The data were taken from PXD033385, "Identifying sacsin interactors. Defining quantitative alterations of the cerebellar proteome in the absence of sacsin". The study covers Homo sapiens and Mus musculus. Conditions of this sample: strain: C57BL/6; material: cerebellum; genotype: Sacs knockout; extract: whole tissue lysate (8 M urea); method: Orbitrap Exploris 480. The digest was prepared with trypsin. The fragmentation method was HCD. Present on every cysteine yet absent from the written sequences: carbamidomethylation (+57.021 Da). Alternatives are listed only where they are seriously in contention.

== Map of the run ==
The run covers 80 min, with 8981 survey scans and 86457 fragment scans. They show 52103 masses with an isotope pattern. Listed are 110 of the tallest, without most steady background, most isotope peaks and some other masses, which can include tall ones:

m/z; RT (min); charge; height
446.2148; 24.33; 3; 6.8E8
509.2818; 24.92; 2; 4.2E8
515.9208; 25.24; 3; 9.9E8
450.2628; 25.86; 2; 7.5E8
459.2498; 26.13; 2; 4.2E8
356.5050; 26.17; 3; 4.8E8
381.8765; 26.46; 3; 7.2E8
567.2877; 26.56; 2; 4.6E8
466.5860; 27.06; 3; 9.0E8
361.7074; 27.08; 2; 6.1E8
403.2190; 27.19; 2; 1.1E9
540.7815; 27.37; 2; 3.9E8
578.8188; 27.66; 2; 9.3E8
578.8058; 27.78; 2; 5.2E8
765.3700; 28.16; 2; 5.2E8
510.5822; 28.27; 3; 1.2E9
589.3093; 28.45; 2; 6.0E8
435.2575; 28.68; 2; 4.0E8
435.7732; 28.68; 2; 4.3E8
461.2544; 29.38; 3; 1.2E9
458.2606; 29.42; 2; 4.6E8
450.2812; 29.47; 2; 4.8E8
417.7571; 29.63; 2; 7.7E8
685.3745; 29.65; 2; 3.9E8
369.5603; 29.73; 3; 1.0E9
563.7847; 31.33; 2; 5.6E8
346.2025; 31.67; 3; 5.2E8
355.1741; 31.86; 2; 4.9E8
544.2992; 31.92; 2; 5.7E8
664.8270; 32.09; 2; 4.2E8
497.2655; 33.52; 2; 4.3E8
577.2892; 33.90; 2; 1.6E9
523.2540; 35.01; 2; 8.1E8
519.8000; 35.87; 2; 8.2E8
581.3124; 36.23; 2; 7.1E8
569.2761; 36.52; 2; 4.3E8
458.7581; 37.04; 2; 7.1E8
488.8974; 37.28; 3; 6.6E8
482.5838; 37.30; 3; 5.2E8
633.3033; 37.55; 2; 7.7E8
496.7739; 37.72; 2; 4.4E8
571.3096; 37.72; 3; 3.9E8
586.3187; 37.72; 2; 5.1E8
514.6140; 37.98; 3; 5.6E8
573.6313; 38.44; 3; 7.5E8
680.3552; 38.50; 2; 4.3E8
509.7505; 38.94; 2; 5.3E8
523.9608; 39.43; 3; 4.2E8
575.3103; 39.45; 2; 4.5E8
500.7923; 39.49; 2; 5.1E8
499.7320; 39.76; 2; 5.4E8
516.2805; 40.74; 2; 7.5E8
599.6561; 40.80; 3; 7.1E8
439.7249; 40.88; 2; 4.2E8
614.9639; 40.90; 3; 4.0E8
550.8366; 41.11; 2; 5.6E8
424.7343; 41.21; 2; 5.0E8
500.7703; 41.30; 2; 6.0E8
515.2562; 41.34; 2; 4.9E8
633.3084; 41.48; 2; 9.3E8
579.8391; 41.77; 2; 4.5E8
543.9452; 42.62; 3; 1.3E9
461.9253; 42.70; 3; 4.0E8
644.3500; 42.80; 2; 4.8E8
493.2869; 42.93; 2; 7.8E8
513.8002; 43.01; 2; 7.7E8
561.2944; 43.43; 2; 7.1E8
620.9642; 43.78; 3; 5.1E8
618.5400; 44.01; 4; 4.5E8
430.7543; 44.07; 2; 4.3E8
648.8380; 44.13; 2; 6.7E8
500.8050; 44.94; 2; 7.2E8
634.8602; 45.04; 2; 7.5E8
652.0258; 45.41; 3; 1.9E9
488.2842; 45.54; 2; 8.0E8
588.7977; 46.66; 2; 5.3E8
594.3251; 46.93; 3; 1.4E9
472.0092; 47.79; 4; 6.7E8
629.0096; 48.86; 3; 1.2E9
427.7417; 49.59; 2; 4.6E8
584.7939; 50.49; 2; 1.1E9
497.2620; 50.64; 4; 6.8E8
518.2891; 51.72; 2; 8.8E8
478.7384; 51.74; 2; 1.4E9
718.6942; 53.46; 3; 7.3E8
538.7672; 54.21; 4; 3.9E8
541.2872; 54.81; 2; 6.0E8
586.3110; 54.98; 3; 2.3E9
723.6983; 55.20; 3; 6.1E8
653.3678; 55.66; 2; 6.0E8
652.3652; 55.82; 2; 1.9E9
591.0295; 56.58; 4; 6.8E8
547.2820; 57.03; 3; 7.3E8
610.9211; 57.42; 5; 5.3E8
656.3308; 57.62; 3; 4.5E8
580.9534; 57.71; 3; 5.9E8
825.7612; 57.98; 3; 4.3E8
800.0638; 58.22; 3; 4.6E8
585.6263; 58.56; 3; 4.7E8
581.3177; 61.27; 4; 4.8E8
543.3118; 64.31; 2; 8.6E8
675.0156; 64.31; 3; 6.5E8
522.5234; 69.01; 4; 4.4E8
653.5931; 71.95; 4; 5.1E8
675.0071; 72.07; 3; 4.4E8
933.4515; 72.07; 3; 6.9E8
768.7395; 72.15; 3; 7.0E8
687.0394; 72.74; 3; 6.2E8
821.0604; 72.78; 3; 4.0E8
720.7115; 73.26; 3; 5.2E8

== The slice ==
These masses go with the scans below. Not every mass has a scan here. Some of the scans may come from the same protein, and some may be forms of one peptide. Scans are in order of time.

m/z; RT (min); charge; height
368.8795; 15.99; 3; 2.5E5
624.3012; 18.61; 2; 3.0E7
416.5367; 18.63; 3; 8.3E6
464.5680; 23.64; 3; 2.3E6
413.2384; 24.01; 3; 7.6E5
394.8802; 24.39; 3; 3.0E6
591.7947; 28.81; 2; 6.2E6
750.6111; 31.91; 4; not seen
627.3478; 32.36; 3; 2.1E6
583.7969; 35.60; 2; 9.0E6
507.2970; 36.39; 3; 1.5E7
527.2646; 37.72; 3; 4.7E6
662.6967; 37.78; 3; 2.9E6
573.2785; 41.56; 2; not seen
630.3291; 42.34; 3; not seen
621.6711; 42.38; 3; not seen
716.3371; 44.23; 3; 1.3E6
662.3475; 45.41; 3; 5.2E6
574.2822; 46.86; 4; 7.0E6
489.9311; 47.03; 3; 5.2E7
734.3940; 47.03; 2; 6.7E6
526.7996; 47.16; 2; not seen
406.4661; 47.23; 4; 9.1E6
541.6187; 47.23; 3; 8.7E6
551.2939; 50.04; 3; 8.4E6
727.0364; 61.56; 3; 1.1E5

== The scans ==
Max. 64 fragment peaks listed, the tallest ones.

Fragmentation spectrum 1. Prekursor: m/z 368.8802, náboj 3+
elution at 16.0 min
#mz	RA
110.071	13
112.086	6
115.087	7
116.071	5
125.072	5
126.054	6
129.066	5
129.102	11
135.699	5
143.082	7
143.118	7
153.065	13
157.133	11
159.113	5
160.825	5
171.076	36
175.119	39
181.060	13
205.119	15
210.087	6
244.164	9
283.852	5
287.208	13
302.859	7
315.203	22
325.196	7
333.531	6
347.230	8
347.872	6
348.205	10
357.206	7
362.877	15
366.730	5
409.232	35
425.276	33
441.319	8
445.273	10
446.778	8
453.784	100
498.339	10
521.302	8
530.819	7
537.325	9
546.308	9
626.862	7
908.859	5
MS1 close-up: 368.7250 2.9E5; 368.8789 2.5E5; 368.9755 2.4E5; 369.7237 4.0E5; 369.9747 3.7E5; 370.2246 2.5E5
Fragment ions: nothing assigned
Peptide call: unassigned

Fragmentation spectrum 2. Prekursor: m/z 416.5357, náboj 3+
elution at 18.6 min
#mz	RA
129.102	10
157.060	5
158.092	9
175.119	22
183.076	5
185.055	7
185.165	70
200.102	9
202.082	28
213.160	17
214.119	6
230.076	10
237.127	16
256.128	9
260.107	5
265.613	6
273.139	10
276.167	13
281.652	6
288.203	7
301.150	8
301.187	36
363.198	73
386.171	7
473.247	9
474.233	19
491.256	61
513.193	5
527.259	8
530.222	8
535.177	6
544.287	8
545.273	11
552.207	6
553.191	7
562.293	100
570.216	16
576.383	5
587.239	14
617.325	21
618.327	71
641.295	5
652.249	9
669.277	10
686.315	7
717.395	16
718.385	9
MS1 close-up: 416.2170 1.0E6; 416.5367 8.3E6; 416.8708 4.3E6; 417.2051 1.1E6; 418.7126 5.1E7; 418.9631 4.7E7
Fragment ions: 175.119: y1 +R; 276.167: y2 +T; 363.198: y3 +S; 491.256: y4 +Q; 562.293: y5 +A; 281.652: y5^2; 718.385: y7 +GV; 474.233: y9^2 +ND; 202.082: b2 +SN; 301.150: b3 +V; 530.222: b5 +ND; 587.239: b6 +G; 686.315: b7 +V; 158.092: y1-NH3; 473.247: y4-H2O; 237.127: y4-H2O^2; 544.287: y5-H2O; 545.273: y5-NH3; 273.139: y5-NH3^2; 185.055: b2-NH3; 513.193: b5-NH3; 570.216: b6-NH3; 669.277: b7-NH3; 200.102: internal AQ; 214.119: internal NV; 230.076: internal ND
Peptide call: SNVNDGVAQSTR (0.99)
Protein: Triosephosphate isomerase (Tpi1, P17751)

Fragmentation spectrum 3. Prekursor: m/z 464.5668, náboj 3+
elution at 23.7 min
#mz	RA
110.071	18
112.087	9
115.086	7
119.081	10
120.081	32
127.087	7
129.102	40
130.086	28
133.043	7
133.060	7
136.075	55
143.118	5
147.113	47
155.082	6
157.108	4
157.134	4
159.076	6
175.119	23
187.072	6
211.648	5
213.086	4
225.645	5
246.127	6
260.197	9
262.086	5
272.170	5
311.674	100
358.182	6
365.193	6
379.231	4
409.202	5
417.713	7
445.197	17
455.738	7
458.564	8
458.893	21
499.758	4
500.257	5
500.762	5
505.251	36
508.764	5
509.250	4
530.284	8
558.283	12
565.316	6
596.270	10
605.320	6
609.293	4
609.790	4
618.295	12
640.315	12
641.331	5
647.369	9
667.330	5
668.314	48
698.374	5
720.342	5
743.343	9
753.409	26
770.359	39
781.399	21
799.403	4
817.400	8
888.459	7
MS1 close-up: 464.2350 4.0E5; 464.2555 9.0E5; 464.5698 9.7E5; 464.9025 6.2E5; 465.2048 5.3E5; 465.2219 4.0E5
Fragment ions: 175.119: y1 +R; 565.316: y4 +SFR; 311.674: y5^2 +G; 417.713: y7^2 +PD; 618.295: y10^2 +CQL; 445.197: b3 +RCQ; 558.283: b4 +L; 770.359: b6 +PD; 609.293: b10^2; 157.108: y1-H2O; 605.320: y5-NH3; 720.342: y6-NH3; 817.400: y7-NH3; 409.202: y7-NH3^2; 609.790: y10-NH3^2; 530.284: a4; 458.564: precursor-H2O^3; 458.893: precursor-NH3^3; 112.087: imm. R-NH3; 120.081: imm. F; 133.043: imm. C(cam)
Peptide call: RCQLPDGSFRR (0.90)
Protein: U5 small nuclear ribonucleoprotein 200 kDa helicase (Snrnp200, Q6P4T2)

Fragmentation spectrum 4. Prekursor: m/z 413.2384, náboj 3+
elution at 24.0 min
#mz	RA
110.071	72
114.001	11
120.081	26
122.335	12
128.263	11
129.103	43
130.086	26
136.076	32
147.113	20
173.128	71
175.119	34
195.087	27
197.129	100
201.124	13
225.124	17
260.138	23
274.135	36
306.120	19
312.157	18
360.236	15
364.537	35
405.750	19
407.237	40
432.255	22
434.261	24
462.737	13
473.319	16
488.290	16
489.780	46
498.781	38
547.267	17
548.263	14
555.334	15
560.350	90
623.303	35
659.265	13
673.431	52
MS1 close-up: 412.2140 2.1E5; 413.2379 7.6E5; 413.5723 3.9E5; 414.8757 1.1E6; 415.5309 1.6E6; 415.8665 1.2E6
Fragment ions: 147.113: y1 +K; 360.236: y3 +GR; 473.319: y4 +L; 560.350: y5 +S; 673.431: y6 +L; 405.750: y7^2 +H; 434.261: y8^2 +G; 498.781: y9^2 +E; 129.103: y1-H2O; 130.086: y1-NH3; 489.780: y9-H2O^2; 225.124: b2-NH3; 547.267: b5-H2O; 274.135: b5-H2O^2; 407.237: precursor-H2O^3; 173.128: internal LS-CO; 195.087: internal GH; 201.124: internal LS; 110.071: imm. H
Peptide call: QLEGHLSLGRK (0.99)
Protein: Peroxisomal membrane protein 11B (Pex11b, Q9Z210)

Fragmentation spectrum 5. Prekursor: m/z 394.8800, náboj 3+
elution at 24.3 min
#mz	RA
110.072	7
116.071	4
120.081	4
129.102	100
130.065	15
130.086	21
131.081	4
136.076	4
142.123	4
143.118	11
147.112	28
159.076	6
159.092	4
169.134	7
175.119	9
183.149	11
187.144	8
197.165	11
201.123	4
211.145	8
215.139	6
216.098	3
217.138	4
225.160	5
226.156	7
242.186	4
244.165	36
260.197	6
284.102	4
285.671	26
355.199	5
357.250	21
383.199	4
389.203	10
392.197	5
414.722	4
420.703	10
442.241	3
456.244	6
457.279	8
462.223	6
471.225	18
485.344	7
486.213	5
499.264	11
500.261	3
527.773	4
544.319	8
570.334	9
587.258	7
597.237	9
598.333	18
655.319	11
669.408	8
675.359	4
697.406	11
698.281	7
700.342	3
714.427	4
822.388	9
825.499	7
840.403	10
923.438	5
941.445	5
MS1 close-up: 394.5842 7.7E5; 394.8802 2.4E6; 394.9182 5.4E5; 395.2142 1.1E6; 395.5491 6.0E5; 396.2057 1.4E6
Fragment ions: 147.112: y1 +K; 244.165: y2 +P; 355.199: y3 +Q(-nh3); 655.319: y5 +NW; 392.197: y7^2 +GA; 840.403: y8 +G; 420.703: y8^2; 941.445: y9 +T; 471.225: y9^2; 527.773: y10^2 +L; 242.186: b2 +KL; 457.279: b5 +TGG; 414.722: b8^2 +ANW; 129.102: y1-H2O; 130.086: y1-NH3; 226.156: y2-H2O; 923.438: y9-H2O; 462.223: y9-H2O^2; 225.160: b2-NH3; 389.203: precursor-NH3^3; 216.098: internal TGG; 159.092: imm. W
Peptide call: KLTGGANWQ(-nh3)PK (0.55); alternatively KLTGGAN(-nh3)WQPK (0.20); alternatively none of these (0.25)
Protein: Clathrin coat assembly protein AP180 (Snap91, Q61548), if the peptide is right

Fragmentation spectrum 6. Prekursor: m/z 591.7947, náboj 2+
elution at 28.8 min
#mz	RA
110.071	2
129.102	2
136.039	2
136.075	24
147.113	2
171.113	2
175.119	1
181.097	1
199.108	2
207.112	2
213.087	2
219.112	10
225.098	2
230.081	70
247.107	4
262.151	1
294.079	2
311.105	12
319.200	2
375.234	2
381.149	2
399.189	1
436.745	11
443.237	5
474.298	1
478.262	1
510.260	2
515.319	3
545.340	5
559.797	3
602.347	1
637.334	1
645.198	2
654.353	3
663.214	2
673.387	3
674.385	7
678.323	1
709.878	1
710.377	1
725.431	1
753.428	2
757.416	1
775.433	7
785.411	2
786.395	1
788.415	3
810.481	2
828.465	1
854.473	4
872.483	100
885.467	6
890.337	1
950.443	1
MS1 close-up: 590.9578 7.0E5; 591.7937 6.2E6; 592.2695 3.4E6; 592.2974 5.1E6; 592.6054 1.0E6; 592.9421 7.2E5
Fragment ions: 375.234: y3 +RVT; 474.298: y4 +V; 545.340: y5 +A; 674.385: y6 +E; 775.433: y7 +T; 872.483: y8 +P; 436.745: y8^2; 510.260: y9^2 +M(ox); 311.105: b2 +YM(ox); 757.416: y7-H2O; 854.473: y8-H2O; 478.262: y9-CH4SO^2; 247.107: b2-CH4SO; 559.797: precursor-CH4SO^2; 171.113: internal AV; 181.097: internal PT-H2O; 199.108: internal PT; 399.189: internal PTEA; 654.353: internal PTEAVR; 136.075: imm. Y
Peptide call: YM(ox)PTEAVRVT (0.99)
Protein: Isoform 2 of Voltage-gated potassium channel KCNC1 (Kcnc1, P15388-3) (or a close relative)

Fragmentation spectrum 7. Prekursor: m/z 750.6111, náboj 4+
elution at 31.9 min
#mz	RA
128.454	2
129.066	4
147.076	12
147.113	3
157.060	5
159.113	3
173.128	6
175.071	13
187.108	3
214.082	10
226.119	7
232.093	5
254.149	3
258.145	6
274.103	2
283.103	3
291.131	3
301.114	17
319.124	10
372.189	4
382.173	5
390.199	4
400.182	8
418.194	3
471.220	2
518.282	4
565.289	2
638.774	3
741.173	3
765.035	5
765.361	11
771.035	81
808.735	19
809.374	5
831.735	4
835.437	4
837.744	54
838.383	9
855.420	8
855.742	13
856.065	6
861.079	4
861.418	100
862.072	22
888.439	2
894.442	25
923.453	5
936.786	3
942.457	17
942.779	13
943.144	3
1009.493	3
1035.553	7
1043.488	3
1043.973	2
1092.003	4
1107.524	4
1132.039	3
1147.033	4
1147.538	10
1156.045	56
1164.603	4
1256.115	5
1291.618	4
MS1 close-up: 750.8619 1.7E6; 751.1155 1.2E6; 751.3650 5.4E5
Fragment ions: 147.113: y1 +K; 565.289: y5; 835.437: y7 +NR; 1035.553: y9 +SL; 518.282: y9^2; 1164.603: y10 +E; 942.457: y17^2; 1043.488: y19^2 +SD; 1107.524: y20^2 +Q; 1156.045: y21^2 +P; 771.035: y21^3; 808.735: y22^3 +L; 1256.115: y23^2 +S; 837.744: y23^3; 1291.618: y24^2 +A; 861.418: y24^3; 894.442: y25^3 +V; 923.453: y26^3 +S; 175.071: b2 +SS; 232.093: b3 +G; 319.124: b4 +S; 418.194: b5 +V; 855.420: y16-H2O^2; 1147.033: y21-H2O^2; 1147.538: y21-NH3^2; 157.060: b2-H2O; 214.082: b3-H2O; 301.114: b4-H2O; 400.182: b5-H2O; 471.220: b6-H2O; 147.076: a2; 291.131: a4; 390.199: a5; 159.113: internal SV-CO; 187.108: internal SV; 226.119: internal PQ; 258.145: internal SVA
Peptide call: SSGSVASLPQSDRSSSSSQESLNRPFSSK (0.99)
Protein: CLIP-associating protein 2 (Clasp2, Q8BRT1)

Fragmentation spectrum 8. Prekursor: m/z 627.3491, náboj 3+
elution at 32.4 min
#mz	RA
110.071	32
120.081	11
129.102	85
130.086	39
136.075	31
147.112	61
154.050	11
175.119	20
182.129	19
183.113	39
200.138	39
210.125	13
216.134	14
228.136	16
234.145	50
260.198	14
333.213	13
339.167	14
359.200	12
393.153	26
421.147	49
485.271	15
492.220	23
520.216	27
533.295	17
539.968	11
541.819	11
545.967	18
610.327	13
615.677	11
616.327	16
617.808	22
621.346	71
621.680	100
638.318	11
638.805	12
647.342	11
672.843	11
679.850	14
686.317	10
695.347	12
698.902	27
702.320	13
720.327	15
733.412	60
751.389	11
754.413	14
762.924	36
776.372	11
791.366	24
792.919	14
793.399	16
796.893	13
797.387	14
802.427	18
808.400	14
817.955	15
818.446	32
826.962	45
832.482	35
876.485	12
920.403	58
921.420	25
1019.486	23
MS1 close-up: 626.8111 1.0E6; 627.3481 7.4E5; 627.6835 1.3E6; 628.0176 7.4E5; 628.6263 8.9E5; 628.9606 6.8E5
Fragment ions: 147.112: y1 +K; 260.198: y2 +L; 541.819: y9^2; 698.902: y12^2 +NSL; 762.924: y13^2 +Q; 826.962: y14^2 +Q; 876.485: y15^2 +V; 228.136: b2 +QV; 129.102: y1-H2O; 130.086: y1-NH3; 754.413: y13-NH3^2; 817.955: y14-H2O^2; 818.446: y14-NH3^2; 210.125: b2-H2O; 339.167: b3-NH3; 638.318: b11-H2O^2; 638.805: b11-NH3^2; 695.347: b12-NH3^2; 751.389: b13-H2O^2; 802.427: b14-NH3^2; 200.138: a2; 621.346: precursor-H2O^3; 621.680: precursor-NH3^3; 110.071: imm. H
Peptide call: QVQQNSLHRDSLLTLK (0.90)
Protein: Intersectin-1 (Itsn1, Q9Z0R4)

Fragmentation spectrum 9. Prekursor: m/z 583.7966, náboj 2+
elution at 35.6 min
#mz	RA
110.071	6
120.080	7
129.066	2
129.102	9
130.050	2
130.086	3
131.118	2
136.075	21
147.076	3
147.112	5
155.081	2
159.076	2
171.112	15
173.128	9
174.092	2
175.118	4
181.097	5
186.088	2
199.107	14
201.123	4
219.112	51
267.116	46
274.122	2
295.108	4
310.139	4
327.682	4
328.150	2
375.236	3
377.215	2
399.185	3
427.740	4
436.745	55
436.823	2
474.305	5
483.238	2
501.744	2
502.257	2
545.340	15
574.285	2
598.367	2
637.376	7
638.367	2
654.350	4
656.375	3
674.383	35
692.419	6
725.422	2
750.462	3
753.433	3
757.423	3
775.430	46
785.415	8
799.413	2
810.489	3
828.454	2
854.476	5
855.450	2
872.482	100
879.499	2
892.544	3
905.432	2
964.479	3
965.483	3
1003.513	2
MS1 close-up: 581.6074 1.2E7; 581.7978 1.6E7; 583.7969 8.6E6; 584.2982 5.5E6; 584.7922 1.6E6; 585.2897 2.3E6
Compared with scan 6, the neutral mass is about 16.00 Da lighter. The peaks in common include scan 6's y3, y4, y5, y6, y7, y8 and y8^2. Shifted by that mass, divided by the ion's charge: scan 6's b2 to 295.108, y9^2 to 502.257.
Fragment ions: 375.236: y3 +RVT; 474.305: y4 +V; 545.340: y5 +A; 674.383: y6 +E; 775.430: y7 +T; 872.482: y8 +P; 436.745: y8^2; 1003.513: y9 +M; 502.257: y9^2; 295.108: b2 +YM; 201.123: y2-H2O; 656.375: y6-H2O; 757.423: y7-H2O; 854.476: y8-H2O; 855.450: y8-NH3; 427.740: y8-H2O^2; 267.116: a2; 171.112: internal AV; 181.097: internal PT-H2O; 199.107: internal PT; 310.139: internal PTE-H2O; 328.150: internal PTE; 399.185: internal PTEA; 136.075: imm. Y
Peptide call: YMPTEAVRVT (0.99)
Protein: Isoform 2 of Voltage-gated potassium channel KCNC1 (Kcnc1, P15388-3) (or a close relative)

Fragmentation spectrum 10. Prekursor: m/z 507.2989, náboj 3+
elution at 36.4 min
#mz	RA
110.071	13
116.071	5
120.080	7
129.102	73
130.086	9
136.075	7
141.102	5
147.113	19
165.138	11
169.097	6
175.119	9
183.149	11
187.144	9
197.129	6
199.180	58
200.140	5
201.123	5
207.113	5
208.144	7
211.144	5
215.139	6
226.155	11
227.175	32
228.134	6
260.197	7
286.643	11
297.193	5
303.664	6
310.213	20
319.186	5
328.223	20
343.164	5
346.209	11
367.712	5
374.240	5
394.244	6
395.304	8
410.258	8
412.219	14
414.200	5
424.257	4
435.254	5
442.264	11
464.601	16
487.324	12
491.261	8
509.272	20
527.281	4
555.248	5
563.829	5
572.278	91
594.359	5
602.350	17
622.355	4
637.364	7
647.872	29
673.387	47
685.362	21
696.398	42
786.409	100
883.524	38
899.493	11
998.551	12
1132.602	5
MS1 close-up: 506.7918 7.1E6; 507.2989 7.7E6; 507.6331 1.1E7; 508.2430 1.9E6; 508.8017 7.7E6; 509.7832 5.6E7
Fragment ions: 147.113: y1 +K; 260.197: y2 +I; 374.240: y3 +N; 487.324: y4 +L; 602.350: y5 +D; 673.387: y6 +A; 883.524: y8 +PL; 442.264: y8^2; 998.551: y9 +D; 563.829: y10^2 +K; 647.872: y12^2 +PA; 696.398: y13^2 +P; 464.601: y13^3; 226.155: b2 +KP; 394.244: b4 +PA; 637.364: b6 +KD; 319.186: b6^2; 367.712: b7^2 +P; 424.257: b8^2 +L; 129.102: y1-H2O; 130.086: y1-NH3; 491.261: y9-NH3^2; 208.144: b2-H2O; 297.193: internal PAK; 343.164: internal DLN; 412.219: internal PAKD; 414.200: internal ADLN; 509.272: internal PPAKD; 622.355: internal PAKDPL
Peptide call: KPPAKDPLADLNIK (0.99)
Protein: Clathrin coat assembly protein AP180 (Snap91, Q61548)

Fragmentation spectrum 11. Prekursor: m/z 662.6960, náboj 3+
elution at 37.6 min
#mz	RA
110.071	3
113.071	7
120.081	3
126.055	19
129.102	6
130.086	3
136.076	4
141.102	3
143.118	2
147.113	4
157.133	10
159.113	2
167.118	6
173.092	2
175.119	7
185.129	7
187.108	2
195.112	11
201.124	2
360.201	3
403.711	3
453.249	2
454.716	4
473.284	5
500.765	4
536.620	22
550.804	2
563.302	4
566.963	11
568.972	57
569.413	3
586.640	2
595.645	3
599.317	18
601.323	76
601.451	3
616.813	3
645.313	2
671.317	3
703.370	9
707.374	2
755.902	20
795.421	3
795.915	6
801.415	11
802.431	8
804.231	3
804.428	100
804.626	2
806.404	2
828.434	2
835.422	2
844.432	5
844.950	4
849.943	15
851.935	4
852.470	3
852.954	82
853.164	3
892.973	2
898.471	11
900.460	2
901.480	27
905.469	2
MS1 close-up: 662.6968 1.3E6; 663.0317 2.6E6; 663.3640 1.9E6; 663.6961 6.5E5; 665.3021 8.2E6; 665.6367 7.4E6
Fragment ions: 175.119: y1 +R; 360.201: y3 +AN; 473.284: y4 +I; 703.370: y6 +TE; 707.374: y12^2; 755.902: y13^2 +P; 804.428: y14^2 +P; 852.954: y15^2 +P; 568.972: y15^3; 901.480: y16^2 +P; 601.323: y16^3; 185.129: b2 +LA; 795.421: y14-H2O^2; 795.915: y14-NH3^2; 892.973: y16-NH3^2; 167.118: b2-H2O; 157.133: a2; 195.112: internal PP; 201.124: internal VT
Peptide call: LAPPPPRTPEQVTEIANR (0.99)
Protein: Mitochondrial import inner membrane translocase subunit TIM50 (Timm50, Q9D880)

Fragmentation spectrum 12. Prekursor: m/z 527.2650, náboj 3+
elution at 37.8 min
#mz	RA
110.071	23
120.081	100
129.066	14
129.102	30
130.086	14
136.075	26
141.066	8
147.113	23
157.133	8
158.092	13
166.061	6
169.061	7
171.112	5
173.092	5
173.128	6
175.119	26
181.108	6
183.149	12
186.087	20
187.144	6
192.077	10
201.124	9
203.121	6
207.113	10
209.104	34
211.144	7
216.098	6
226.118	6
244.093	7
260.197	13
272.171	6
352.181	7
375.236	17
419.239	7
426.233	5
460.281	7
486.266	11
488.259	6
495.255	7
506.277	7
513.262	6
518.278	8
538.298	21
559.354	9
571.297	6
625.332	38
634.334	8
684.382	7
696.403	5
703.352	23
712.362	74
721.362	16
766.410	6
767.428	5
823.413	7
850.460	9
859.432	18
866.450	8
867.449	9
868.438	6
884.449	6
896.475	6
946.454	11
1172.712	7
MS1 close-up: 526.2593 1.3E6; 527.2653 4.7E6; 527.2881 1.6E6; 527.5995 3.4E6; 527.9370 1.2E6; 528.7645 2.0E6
Fragment ions: 175.119: y1 +R; 375.236: y3 +SI; 538.298: y4 +Y; 625.332: y5 +S; 712.362: y6 +S; 859.432: y7 +F; 946.454: y8 +S; 209.104: b2 +AH; 419.239: b4 +PL; 506.277: b5 +S; 634.334: b6 +Q; 721.362: b7 +S; 868.438: b8 +F; 703.352: b13^2; 158.092: y1-NH3; 488.259: b5-H2O; 352.181: b7-H2O^2; 181.108: a2; 173.128: internal LS-CO; 183.149: internal PL-CO; 201.124: internal LS; 211.144: internal PL; 216.098: internal SQ; 426.233: internal PLSQ; 110.071: imm. H; 120.081: imm. F; 136.075: imm. Y
Peptide call: AHPLSQSFSSYSIR (0.99)
Protein: Tumor protein D52-like 2 (Tpd52l2, A2AUD5)

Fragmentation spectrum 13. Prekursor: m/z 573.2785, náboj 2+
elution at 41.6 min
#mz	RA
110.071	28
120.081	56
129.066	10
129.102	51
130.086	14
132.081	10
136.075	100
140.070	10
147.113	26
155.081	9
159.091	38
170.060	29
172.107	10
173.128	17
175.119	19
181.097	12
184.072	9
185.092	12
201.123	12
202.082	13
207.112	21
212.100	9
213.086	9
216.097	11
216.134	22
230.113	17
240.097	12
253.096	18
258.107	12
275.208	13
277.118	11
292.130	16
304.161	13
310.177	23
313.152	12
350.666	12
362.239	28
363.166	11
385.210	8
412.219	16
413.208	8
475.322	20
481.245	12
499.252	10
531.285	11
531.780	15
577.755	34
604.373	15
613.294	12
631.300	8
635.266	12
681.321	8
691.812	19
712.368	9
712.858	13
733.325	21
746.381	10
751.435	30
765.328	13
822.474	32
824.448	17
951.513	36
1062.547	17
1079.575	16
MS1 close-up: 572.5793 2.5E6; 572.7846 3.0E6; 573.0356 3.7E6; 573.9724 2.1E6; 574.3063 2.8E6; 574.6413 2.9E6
Fragment ions: nothing assigned
Peptide call: no confident match
Seems to contain ions of: QTTVSNSQQAYQEAFEISKK [z=4] - 147.113: y1; 230.113: b2; 275.208: y2; 362.239: y3; 475.322: y4; 751.435: y6; 822.474: y7; 951.513: y8; 1079.575: y9

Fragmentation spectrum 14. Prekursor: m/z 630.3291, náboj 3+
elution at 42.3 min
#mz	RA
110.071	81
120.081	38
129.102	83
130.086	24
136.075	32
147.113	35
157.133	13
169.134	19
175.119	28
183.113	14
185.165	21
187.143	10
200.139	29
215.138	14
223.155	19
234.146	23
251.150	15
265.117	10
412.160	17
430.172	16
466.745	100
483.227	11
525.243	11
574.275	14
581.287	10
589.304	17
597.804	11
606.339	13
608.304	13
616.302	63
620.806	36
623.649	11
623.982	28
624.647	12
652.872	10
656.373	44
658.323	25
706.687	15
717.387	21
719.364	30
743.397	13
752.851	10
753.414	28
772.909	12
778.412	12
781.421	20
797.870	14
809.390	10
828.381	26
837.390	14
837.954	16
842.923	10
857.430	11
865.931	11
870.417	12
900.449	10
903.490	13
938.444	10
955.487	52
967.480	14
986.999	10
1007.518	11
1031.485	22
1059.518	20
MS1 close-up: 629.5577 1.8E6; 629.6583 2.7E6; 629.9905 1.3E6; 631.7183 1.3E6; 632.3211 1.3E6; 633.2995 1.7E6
Fragment ions: 175.119: y1 +R; 719.364: y6; 466.745: y8^2 +GR; 616.302: y11^2 +SPD; 809.390: y15^2; 865.931: y16^2 +L; 656.373: b6; 743.397: b7 +S; 955.487: b9 +PD; 857.430: y16-NH3^2; 938.444: b9-NH3; 623.649: precursor-H2O^3; 623.982: precursor-NH3^3; 120.081: imm. F
Peptide call: RLALSDSPDGRPGGFWR isolated at M+2 (0.90)
Protein: Isoform 2 of Voltage-gated potassium channel KCNC1 (Kcnc1, P15388-3) (or a close relative)

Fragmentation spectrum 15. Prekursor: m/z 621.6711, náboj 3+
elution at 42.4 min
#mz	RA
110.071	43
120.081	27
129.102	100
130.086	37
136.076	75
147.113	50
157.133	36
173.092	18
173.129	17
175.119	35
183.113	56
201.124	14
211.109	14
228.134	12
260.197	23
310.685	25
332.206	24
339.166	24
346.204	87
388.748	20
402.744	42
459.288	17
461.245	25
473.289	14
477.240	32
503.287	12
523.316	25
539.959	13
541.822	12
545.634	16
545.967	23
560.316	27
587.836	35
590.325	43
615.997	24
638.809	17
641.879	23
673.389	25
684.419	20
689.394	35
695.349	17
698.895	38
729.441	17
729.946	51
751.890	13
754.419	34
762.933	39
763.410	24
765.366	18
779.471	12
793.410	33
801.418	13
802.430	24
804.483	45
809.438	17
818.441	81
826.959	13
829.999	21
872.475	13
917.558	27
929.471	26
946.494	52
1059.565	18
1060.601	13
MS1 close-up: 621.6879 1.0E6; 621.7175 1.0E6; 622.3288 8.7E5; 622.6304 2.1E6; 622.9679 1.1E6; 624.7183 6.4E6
Against scan 8, the neutral mass is about 17.03 Da lighter. The peaks in common include scan 8's y1, y2, y9^2, y12^2, y13^2 and y14^2. Moved by the same mass: that scan's b2 to 211.109.
Fragment ions: 147.113: y1 +K; 260.197: y2 +L; 473.289: y8^2; 541.822: y9^2 +H; 641.879: y11^2 +SL; 698.895: y12^2 +N; 762.933: y13^2 +Q; 826.959: y14^2 +Q; 211.109: b2 +(pyro)-QV; 339.166: b3 +Q; 638.809: b11^2; 695.349: b12^2 +L; 751.890: b13^2 +L; 129.102: y1-H2O; 130.086: y1-NH3; 754.419: y13-NH3^2; 818.441: y14-NH3^2; 793.410: b14-H2O^2; 183.113: a2; 615.997: precursor-NH3^3; 110.071: imm. H
Peptide call: (pyro)-QVQQNSLHRDSLLTLK (0.99)
Protein: Intersectin-1 (Itsn1, Q9Z0R4)

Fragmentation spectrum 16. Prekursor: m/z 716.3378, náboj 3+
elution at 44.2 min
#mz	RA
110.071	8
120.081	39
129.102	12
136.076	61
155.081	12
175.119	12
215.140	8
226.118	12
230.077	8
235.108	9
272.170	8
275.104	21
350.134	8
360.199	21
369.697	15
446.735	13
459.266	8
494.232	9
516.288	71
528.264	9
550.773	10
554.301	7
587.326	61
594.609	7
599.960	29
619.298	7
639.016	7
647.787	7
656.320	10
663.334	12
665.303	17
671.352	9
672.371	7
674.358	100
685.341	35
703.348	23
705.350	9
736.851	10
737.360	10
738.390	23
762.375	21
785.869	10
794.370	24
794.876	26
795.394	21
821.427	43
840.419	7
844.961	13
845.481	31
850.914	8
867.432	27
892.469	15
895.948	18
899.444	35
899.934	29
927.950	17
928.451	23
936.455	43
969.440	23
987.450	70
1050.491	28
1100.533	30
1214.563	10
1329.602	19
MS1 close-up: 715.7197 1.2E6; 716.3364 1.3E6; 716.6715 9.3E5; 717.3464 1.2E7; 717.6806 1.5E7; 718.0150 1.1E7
Fragment ions: 175.119: y1 +R; 272.170: y2 +P; 554.301: y5 +GPQ; 738.390: y7 +PS; 369.697: y7^2; 892.469: y9 +PG; 446.735: y9^2; 663.334: y12^2 +YRN; 736.851: y13^2 +M(ox); 794.370: y14^2 +D; 850.914: y15^2 +L; 899.444: y16^2 +P; 599.960: y16^3; 927.950: y17^2 +G; 350.134: b3 +(ac)-SYG; 762.375: y14-CH4SO^2; 785.869: y14-NH3^2; 895.948: y17-CH4SO^2; 275.104: b2-H2O; 136.076: imm. Y; 794.876: y14^2 isotope; 928.451: y17^2 isotope
Peptide call: (ac)-SYGPLDM(ox)YRNPGPSGPQPR (0.99)
Protein: Syntaxin-12 (Stx12, Q9ER00)

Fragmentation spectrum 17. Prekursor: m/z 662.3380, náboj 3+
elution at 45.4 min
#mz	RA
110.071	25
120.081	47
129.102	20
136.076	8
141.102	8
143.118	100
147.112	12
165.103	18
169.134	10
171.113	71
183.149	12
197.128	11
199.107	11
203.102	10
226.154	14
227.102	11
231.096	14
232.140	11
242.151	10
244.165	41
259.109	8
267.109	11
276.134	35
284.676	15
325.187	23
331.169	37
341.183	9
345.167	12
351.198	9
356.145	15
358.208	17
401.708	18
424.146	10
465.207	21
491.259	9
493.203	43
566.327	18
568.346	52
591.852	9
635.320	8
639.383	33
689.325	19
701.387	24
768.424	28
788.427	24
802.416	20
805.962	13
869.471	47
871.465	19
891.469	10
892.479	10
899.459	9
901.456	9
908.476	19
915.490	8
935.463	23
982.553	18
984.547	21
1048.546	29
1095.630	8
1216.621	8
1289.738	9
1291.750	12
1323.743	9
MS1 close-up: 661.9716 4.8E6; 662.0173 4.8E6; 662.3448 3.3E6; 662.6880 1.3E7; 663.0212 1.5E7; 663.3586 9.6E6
Fragment ions: 232.140: y2 +GR; 165.103: y3^2 +P; 901.456: y8; 244.165: a3; 120.081: imm. F
Peptide call: ISANSTDPVKAAQFEPPGR (0.15); alternatively GPPGIPGPPGVRGM(ox)DGPQGPK isolated at M+1 (0.10); alternatively none of these (0.75)
Protein: Low affinity immunoglobulin gamma Fc region receptor II-a (FCGR2A, P12318, Homo sapiens) (or a close relative), if the peptide is right

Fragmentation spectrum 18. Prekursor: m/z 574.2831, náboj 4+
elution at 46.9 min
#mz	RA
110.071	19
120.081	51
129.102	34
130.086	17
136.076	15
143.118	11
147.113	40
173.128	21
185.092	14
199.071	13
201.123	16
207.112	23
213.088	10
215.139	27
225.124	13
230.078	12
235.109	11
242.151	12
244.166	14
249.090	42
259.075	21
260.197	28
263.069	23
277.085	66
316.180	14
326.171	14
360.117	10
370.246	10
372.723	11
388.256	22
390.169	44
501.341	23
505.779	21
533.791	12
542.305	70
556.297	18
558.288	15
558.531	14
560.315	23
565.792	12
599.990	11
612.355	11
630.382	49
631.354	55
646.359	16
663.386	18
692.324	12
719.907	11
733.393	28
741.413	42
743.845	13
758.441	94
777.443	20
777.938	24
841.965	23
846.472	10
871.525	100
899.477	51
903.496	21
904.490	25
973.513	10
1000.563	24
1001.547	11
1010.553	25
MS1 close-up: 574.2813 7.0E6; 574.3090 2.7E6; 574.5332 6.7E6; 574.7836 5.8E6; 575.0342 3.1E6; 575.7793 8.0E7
Fragment ions: 147.113: y1 +K; 560.315: y4 +QER; 631.354: y5 +A; 316.180: y5^2; 372.723: y6^2 +L; 663.386: y12^2; 777.443: y14^2 +DL; 841.965: y15^2 +E; 899.477: y16^2 +D; 599.990: y16^3; 263.069: b2 +M(ox)D; 129.102: y1-H2O; 130.086: y1-NH3; 542.305: y4-H2O; 199.071: b2-CH4SO; 120.081: imm. F; 777.938: y14^2 isotope
Peptide call: M(ox)DSFDEDLARPSGLLAQERK (0.90)
Protein: Thyroid hormone receptor-associated protein 3 (Thrap3, Q569Z6)

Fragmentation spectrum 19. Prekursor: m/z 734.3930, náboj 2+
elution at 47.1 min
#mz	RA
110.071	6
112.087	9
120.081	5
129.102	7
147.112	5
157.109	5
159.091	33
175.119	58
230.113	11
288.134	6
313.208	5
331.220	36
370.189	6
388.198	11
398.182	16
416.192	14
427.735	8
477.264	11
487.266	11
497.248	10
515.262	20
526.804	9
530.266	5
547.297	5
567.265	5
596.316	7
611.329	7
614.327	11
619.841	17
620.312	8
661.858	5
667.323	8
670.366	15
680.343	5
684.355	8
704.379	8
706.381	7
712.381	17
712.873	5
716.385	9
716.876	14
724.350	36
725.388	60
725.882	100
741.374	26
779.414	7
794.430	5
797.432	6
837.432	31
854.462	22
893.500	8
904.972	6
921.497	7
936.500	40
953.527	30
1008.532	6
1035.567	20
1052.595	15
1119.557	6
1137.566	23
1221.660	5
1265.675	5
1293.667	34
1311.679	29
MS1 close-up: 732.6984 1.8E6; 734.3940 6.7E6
Fragment ions: 175.119: y1 +R; 331.220: y2 +R; 547.297: y4 +SE; 684.355: y5 +H; 741.374: y6 +G; 854.462: y7 +L; 427.735: y7^2; 953.527: y8 +V; 477.264: y8^2; 1052.595: y9 +V; 526.804: y9^2; 619.841: y10^2 +W; 670.366: y11^2 +T; 230.113: b3 +GAT; 416.192: b4 +W; 515.262: b5 +V; 614.327: b6 +V; 921.497: b9 +LGH; 1008.532: b10 +S; 1137.566: b11 +E; 1293.667: b12 +R; 157.109: y1-H2O; 313.208: y2-H2O; 530.266: y4-NH3; 667.323: y5-NH3; 724.350: y6-NH3; 837.432: y7-NH3; 936.500: y8-NH3; 1035.567: y9-NH3; 1221.660: y10-NH3; 611.329: y10-NH3^2; 661.858: y11-NH3^2; 398.182: b4-H2O; 497.248: b5-H2O; 596.316: b6-H2O; 1119.557: b11-H2O; 388.198: a4; 487.266: a5; 893.500: a9; 1265.675: a12; 725.388: precursor-H2O^2; 725.882: precursor-NH3^2; 288.134: internal TW; 110.071: imm. H; 112.087: imm. R-NH3; 159.091: imm. W
Peptide call: GATWVVLGHSERR (0.99)
Protein: Triosephosphate isomerase (Tpi1, P17751)

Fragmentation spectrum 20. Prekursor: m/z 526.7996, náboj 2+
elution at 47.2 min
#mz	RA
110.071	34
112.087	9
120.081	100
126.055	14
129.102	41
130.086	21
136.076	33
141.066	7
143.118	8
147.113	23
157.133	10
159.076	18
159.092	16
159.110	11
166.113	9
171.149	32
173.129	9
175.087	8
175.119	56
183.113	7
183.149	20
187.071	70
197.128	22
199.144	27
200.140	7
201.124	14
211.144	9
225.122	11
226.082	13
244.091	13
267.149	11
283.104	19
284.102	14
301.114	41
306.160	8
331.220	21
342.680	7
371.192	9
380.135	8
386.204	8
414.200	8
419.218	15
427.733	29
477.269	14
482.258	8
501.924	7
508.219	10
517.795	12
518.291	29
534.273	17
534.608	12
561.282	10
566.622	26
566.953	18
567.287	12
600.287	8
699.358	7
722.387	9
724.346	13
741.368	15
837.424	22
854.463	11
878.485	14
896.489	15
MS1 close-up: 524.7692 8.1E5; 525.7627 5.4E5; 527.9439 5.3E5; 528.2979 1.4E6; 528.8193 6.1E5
Compared with scan 19, the neutral mass is about 415.19 Da lighter. The peaks in common include that scan's y1, y2, y6, y7, y7^2 and y8^2. Moved by the same mass: scan 19's b6 to 199.144 (b2 here), b11 to 722.387 (b7 here), b12 to 878.485 (b8 here).
Fragment ions: 175.119: y1 +R; 331.220: y2 +R; 342.680: y5^2 +HSE; 741.368: y6 +G; 371.192: y6^2; 854.463: y7 +L; 427.733: y7^2; 477.269: y8^2 +V; 199.144: b2 +VV; 722.387: b7; 878.485: b8 +R; 724.346: y6-NH3; 837.424: y7-NH3; 419.218: y7-NH3^2; 171.149: a2; 517.795: precursor-H2O^2; 518.291: precursor-NH3^2; 110.071: imm. H; 112.087: imm. R-NH3
Peptide call: VVLGHSERR (0.99)
Protein: Triosephosphate isomerase (Tpi1, P17751)

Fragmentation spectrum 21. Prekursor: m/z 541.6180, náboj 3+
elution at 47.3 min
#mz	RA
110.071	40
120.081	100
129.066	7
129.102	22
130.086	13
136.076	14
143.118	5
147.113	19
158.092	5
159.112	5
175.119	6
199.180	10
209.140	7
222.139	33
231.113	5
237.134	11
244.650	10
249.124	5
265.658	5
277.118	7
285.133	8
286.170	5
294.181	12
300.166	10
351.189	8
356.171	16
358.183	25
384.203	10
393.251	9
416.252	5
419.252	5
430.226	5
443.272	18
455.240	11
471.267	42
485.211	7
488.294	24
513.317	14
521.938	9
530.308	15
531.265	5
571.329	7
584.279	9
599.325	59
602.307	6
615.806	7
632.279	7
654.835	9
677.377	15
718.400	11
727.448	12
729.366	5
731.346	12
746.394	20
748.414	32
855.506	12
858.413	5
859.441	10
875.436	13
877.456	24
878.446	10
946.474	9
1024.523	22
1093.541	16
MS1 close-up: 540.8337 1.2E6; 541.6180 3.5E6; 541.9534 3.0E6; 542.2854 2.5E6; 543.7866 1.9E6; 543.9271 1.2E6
Fragment ions: 147.113: y1 +K; 294.181: y2 +F; 393.251: y3 +V; 530.308: y4 +H; 265.658: y4^2; 677.377: y5 +F; 748.414: y6 +A; 877.456: y7 +E; 1024.523: y8 +F; 358.183: b3 +SRN; 471.267: b4 +I; 599.325: b5 +Q; 300.166: b5^2; 746.394: b6 +F; 875.436: b7 +E; 946.474: b8 +A; 1093.541: b9 +F; 615.806: b10^2 +H; 129.102: y1-H2O; 130.086: y1-NH3; 859.441: y7-H2O; 430.226: y7-H2O^2; 729.366: b6-NH3; 858.413: b7-NH3; 443.272: a4; 571.329: a5; 718.400: a6; 209.140: internal HV-CO; 237.134: internal HV; 249.124: internal FE-CO; 277.118: internal FE; 285.133: internal FH; 356.171: internal AFH; 384.203: internal FHV; 455.240: internal AFHV; 485.211: internal EAFH; 110.071: imm. H; 120.081: imm. F
Peptide call: SRNIQFEAFHVFK (0.99)
Protein: Calcium-binding protein 39 (Cab39, Q06138)

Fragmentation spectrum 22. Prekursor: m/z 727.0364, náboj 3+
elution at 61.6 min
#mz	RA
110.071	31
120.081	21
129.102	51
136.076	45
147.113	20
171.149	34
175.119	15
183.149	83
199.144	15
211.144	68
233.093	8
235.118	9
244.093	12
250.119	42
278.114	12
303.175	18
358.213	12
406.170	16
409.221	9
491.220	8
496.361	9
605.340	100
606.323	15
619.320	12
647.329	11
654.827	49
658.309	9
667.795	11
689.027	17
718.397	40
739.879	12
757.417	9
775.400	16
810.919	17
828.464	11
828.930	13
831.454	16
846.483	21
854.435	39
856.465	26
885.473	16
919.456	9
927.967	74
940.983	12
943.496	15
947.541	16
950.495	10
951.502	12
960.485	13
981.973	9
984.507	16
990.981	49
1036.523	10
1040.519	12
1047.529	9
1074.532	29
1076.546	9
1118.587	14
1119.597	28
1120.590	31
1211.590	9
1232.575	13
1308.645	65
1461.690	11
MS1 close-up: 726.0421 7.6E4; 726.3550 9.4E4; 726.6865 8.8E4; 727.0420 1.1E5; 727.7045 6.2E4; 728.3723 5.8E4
Fragment ions: 175.119: y1 +R; 409.221: y3 +SF; 605.340: y5 +PV; 303.175: y5^2; 846.483: y7 +QL; 947.541: y8 +T; 990.981: y16^2; 1040.519: y17^2 +V; 199.144: b2 +VV; 856.465: b7; 943.496: b8 +S; 1232.575: b10 +CE; 1461.690: b12 +TQ; 828.464: y7-H2O; 981.973: y16-H2O^2; 658.309: b11-H2O^2; 171.149: a2; 120.081: imm. F
Peptide call: VVSDRWLSCETQLPVSFR (0.99)
Protein: U5 small nuclear ribonucleoprotein 200 kDa helicase (Snrnp200, Q6P4T2)
Likely co-fragmented peptide: IPIFSAAGLPHNEIAAQICR [z=3] - 211.144: b2; 647.329: y5; 831.454: y7; 1074.532: y9; 1211.590: y10; 1308.645: y11

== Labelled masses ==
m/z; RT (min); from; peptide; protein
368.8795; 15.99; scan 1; unassigned; -
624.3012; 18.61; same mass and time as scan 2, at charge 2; SNVNDGVAQSTR; Tpi1
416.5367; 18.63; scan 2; SNVNDGVAQSTR; Tpi1
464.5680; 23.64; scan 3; RCQLPDGSFRR; Snrnp200
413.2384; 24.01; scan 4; QLEGHLSLGRK; Pex11b
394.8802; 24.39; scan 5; KLTGGANWQ(-nh3)PK (uncertain); Snap91, if the peptide is right
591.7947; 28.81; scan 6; YM(ox)PTEAVRVT; Kcnc1 (or a close relative)
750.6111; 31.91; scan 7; SSGSVASLPQSDRSSSSSQESLNRPFSSK; Clasp2
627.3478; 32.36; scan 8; QVQQNSLHRDSLLTLK; Itsn1
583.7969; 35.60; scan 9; YMPTEAVRVT; Kcnc1 (or a close relative)
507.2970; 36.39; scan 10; KPPAKDPLADLNIK; Snap91
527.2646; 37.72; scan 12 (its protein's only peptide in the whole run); AHPLSQSFSSYSIR; Tpd52l2 (rests on one peptide)
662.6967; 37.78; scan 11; LAPPPPRTPEQVTEIANR; Timm50
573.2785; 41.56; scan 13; unassigned; -
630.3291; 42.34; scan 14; RLALSDSPDGRPGGFWR isolated at M+2; Kcnc1 (or a close relative)
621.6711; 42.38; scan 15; (pyro)-QVQQNSLHRDSLLTLK; Itsn1
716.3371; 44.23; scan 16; (ac)-SYGPLDM(ox)YRNPGPSGPQPR; Stx12
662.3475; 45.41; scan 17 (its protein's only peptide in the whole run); ISANSTDPVKAAQFEPPGR (only a guess); FCGR2A (or a close relative), if the peptide is right (rests on one peptide)
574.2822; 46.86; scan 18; M(ox)DSFDEDLARPSGLLAQERK; Thrap3
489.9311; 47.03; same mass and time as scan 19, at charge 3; GATWVVLGHSERR; Tpi1
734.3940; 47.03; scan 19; GATWVVLGHSERR; Tpi1
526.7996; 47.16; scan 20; VVLGHSERR; Tpi1
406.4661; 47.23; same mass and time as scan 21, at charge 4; SRNIQFEAFHVFK; Cab39
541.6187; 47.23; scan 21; SRNIQFEAFHVFK; Cab39
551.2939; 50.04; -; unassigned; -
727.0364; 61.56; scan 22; VVSDRWLSCETQLPVSFR; Snrnp200

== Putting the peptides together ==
- Scans 2, 19 and 20: 3 peptides of Triosephosphate isomerase (Tpi1, P17751). These scans cover residues 88-100 and 195-206 of its 249 residues.
- Scans 3 and 22: 2 peptides of U5 small nuclear ribonucleoprotein 200 kDa helicase (Snrnp200, Q6P4T2). These scans cover residues 427-437 and 1270-1287 of its 2136 residues.
- Scans 6, 9 and 14: 2 peptides of Isoform 2 of Voltage-gated potassium channel KCNC1 (Kcnc1, P15388-3). These scans cover residues 154-170 and 576-585 of its 585 residues. Each could also come from a close relative.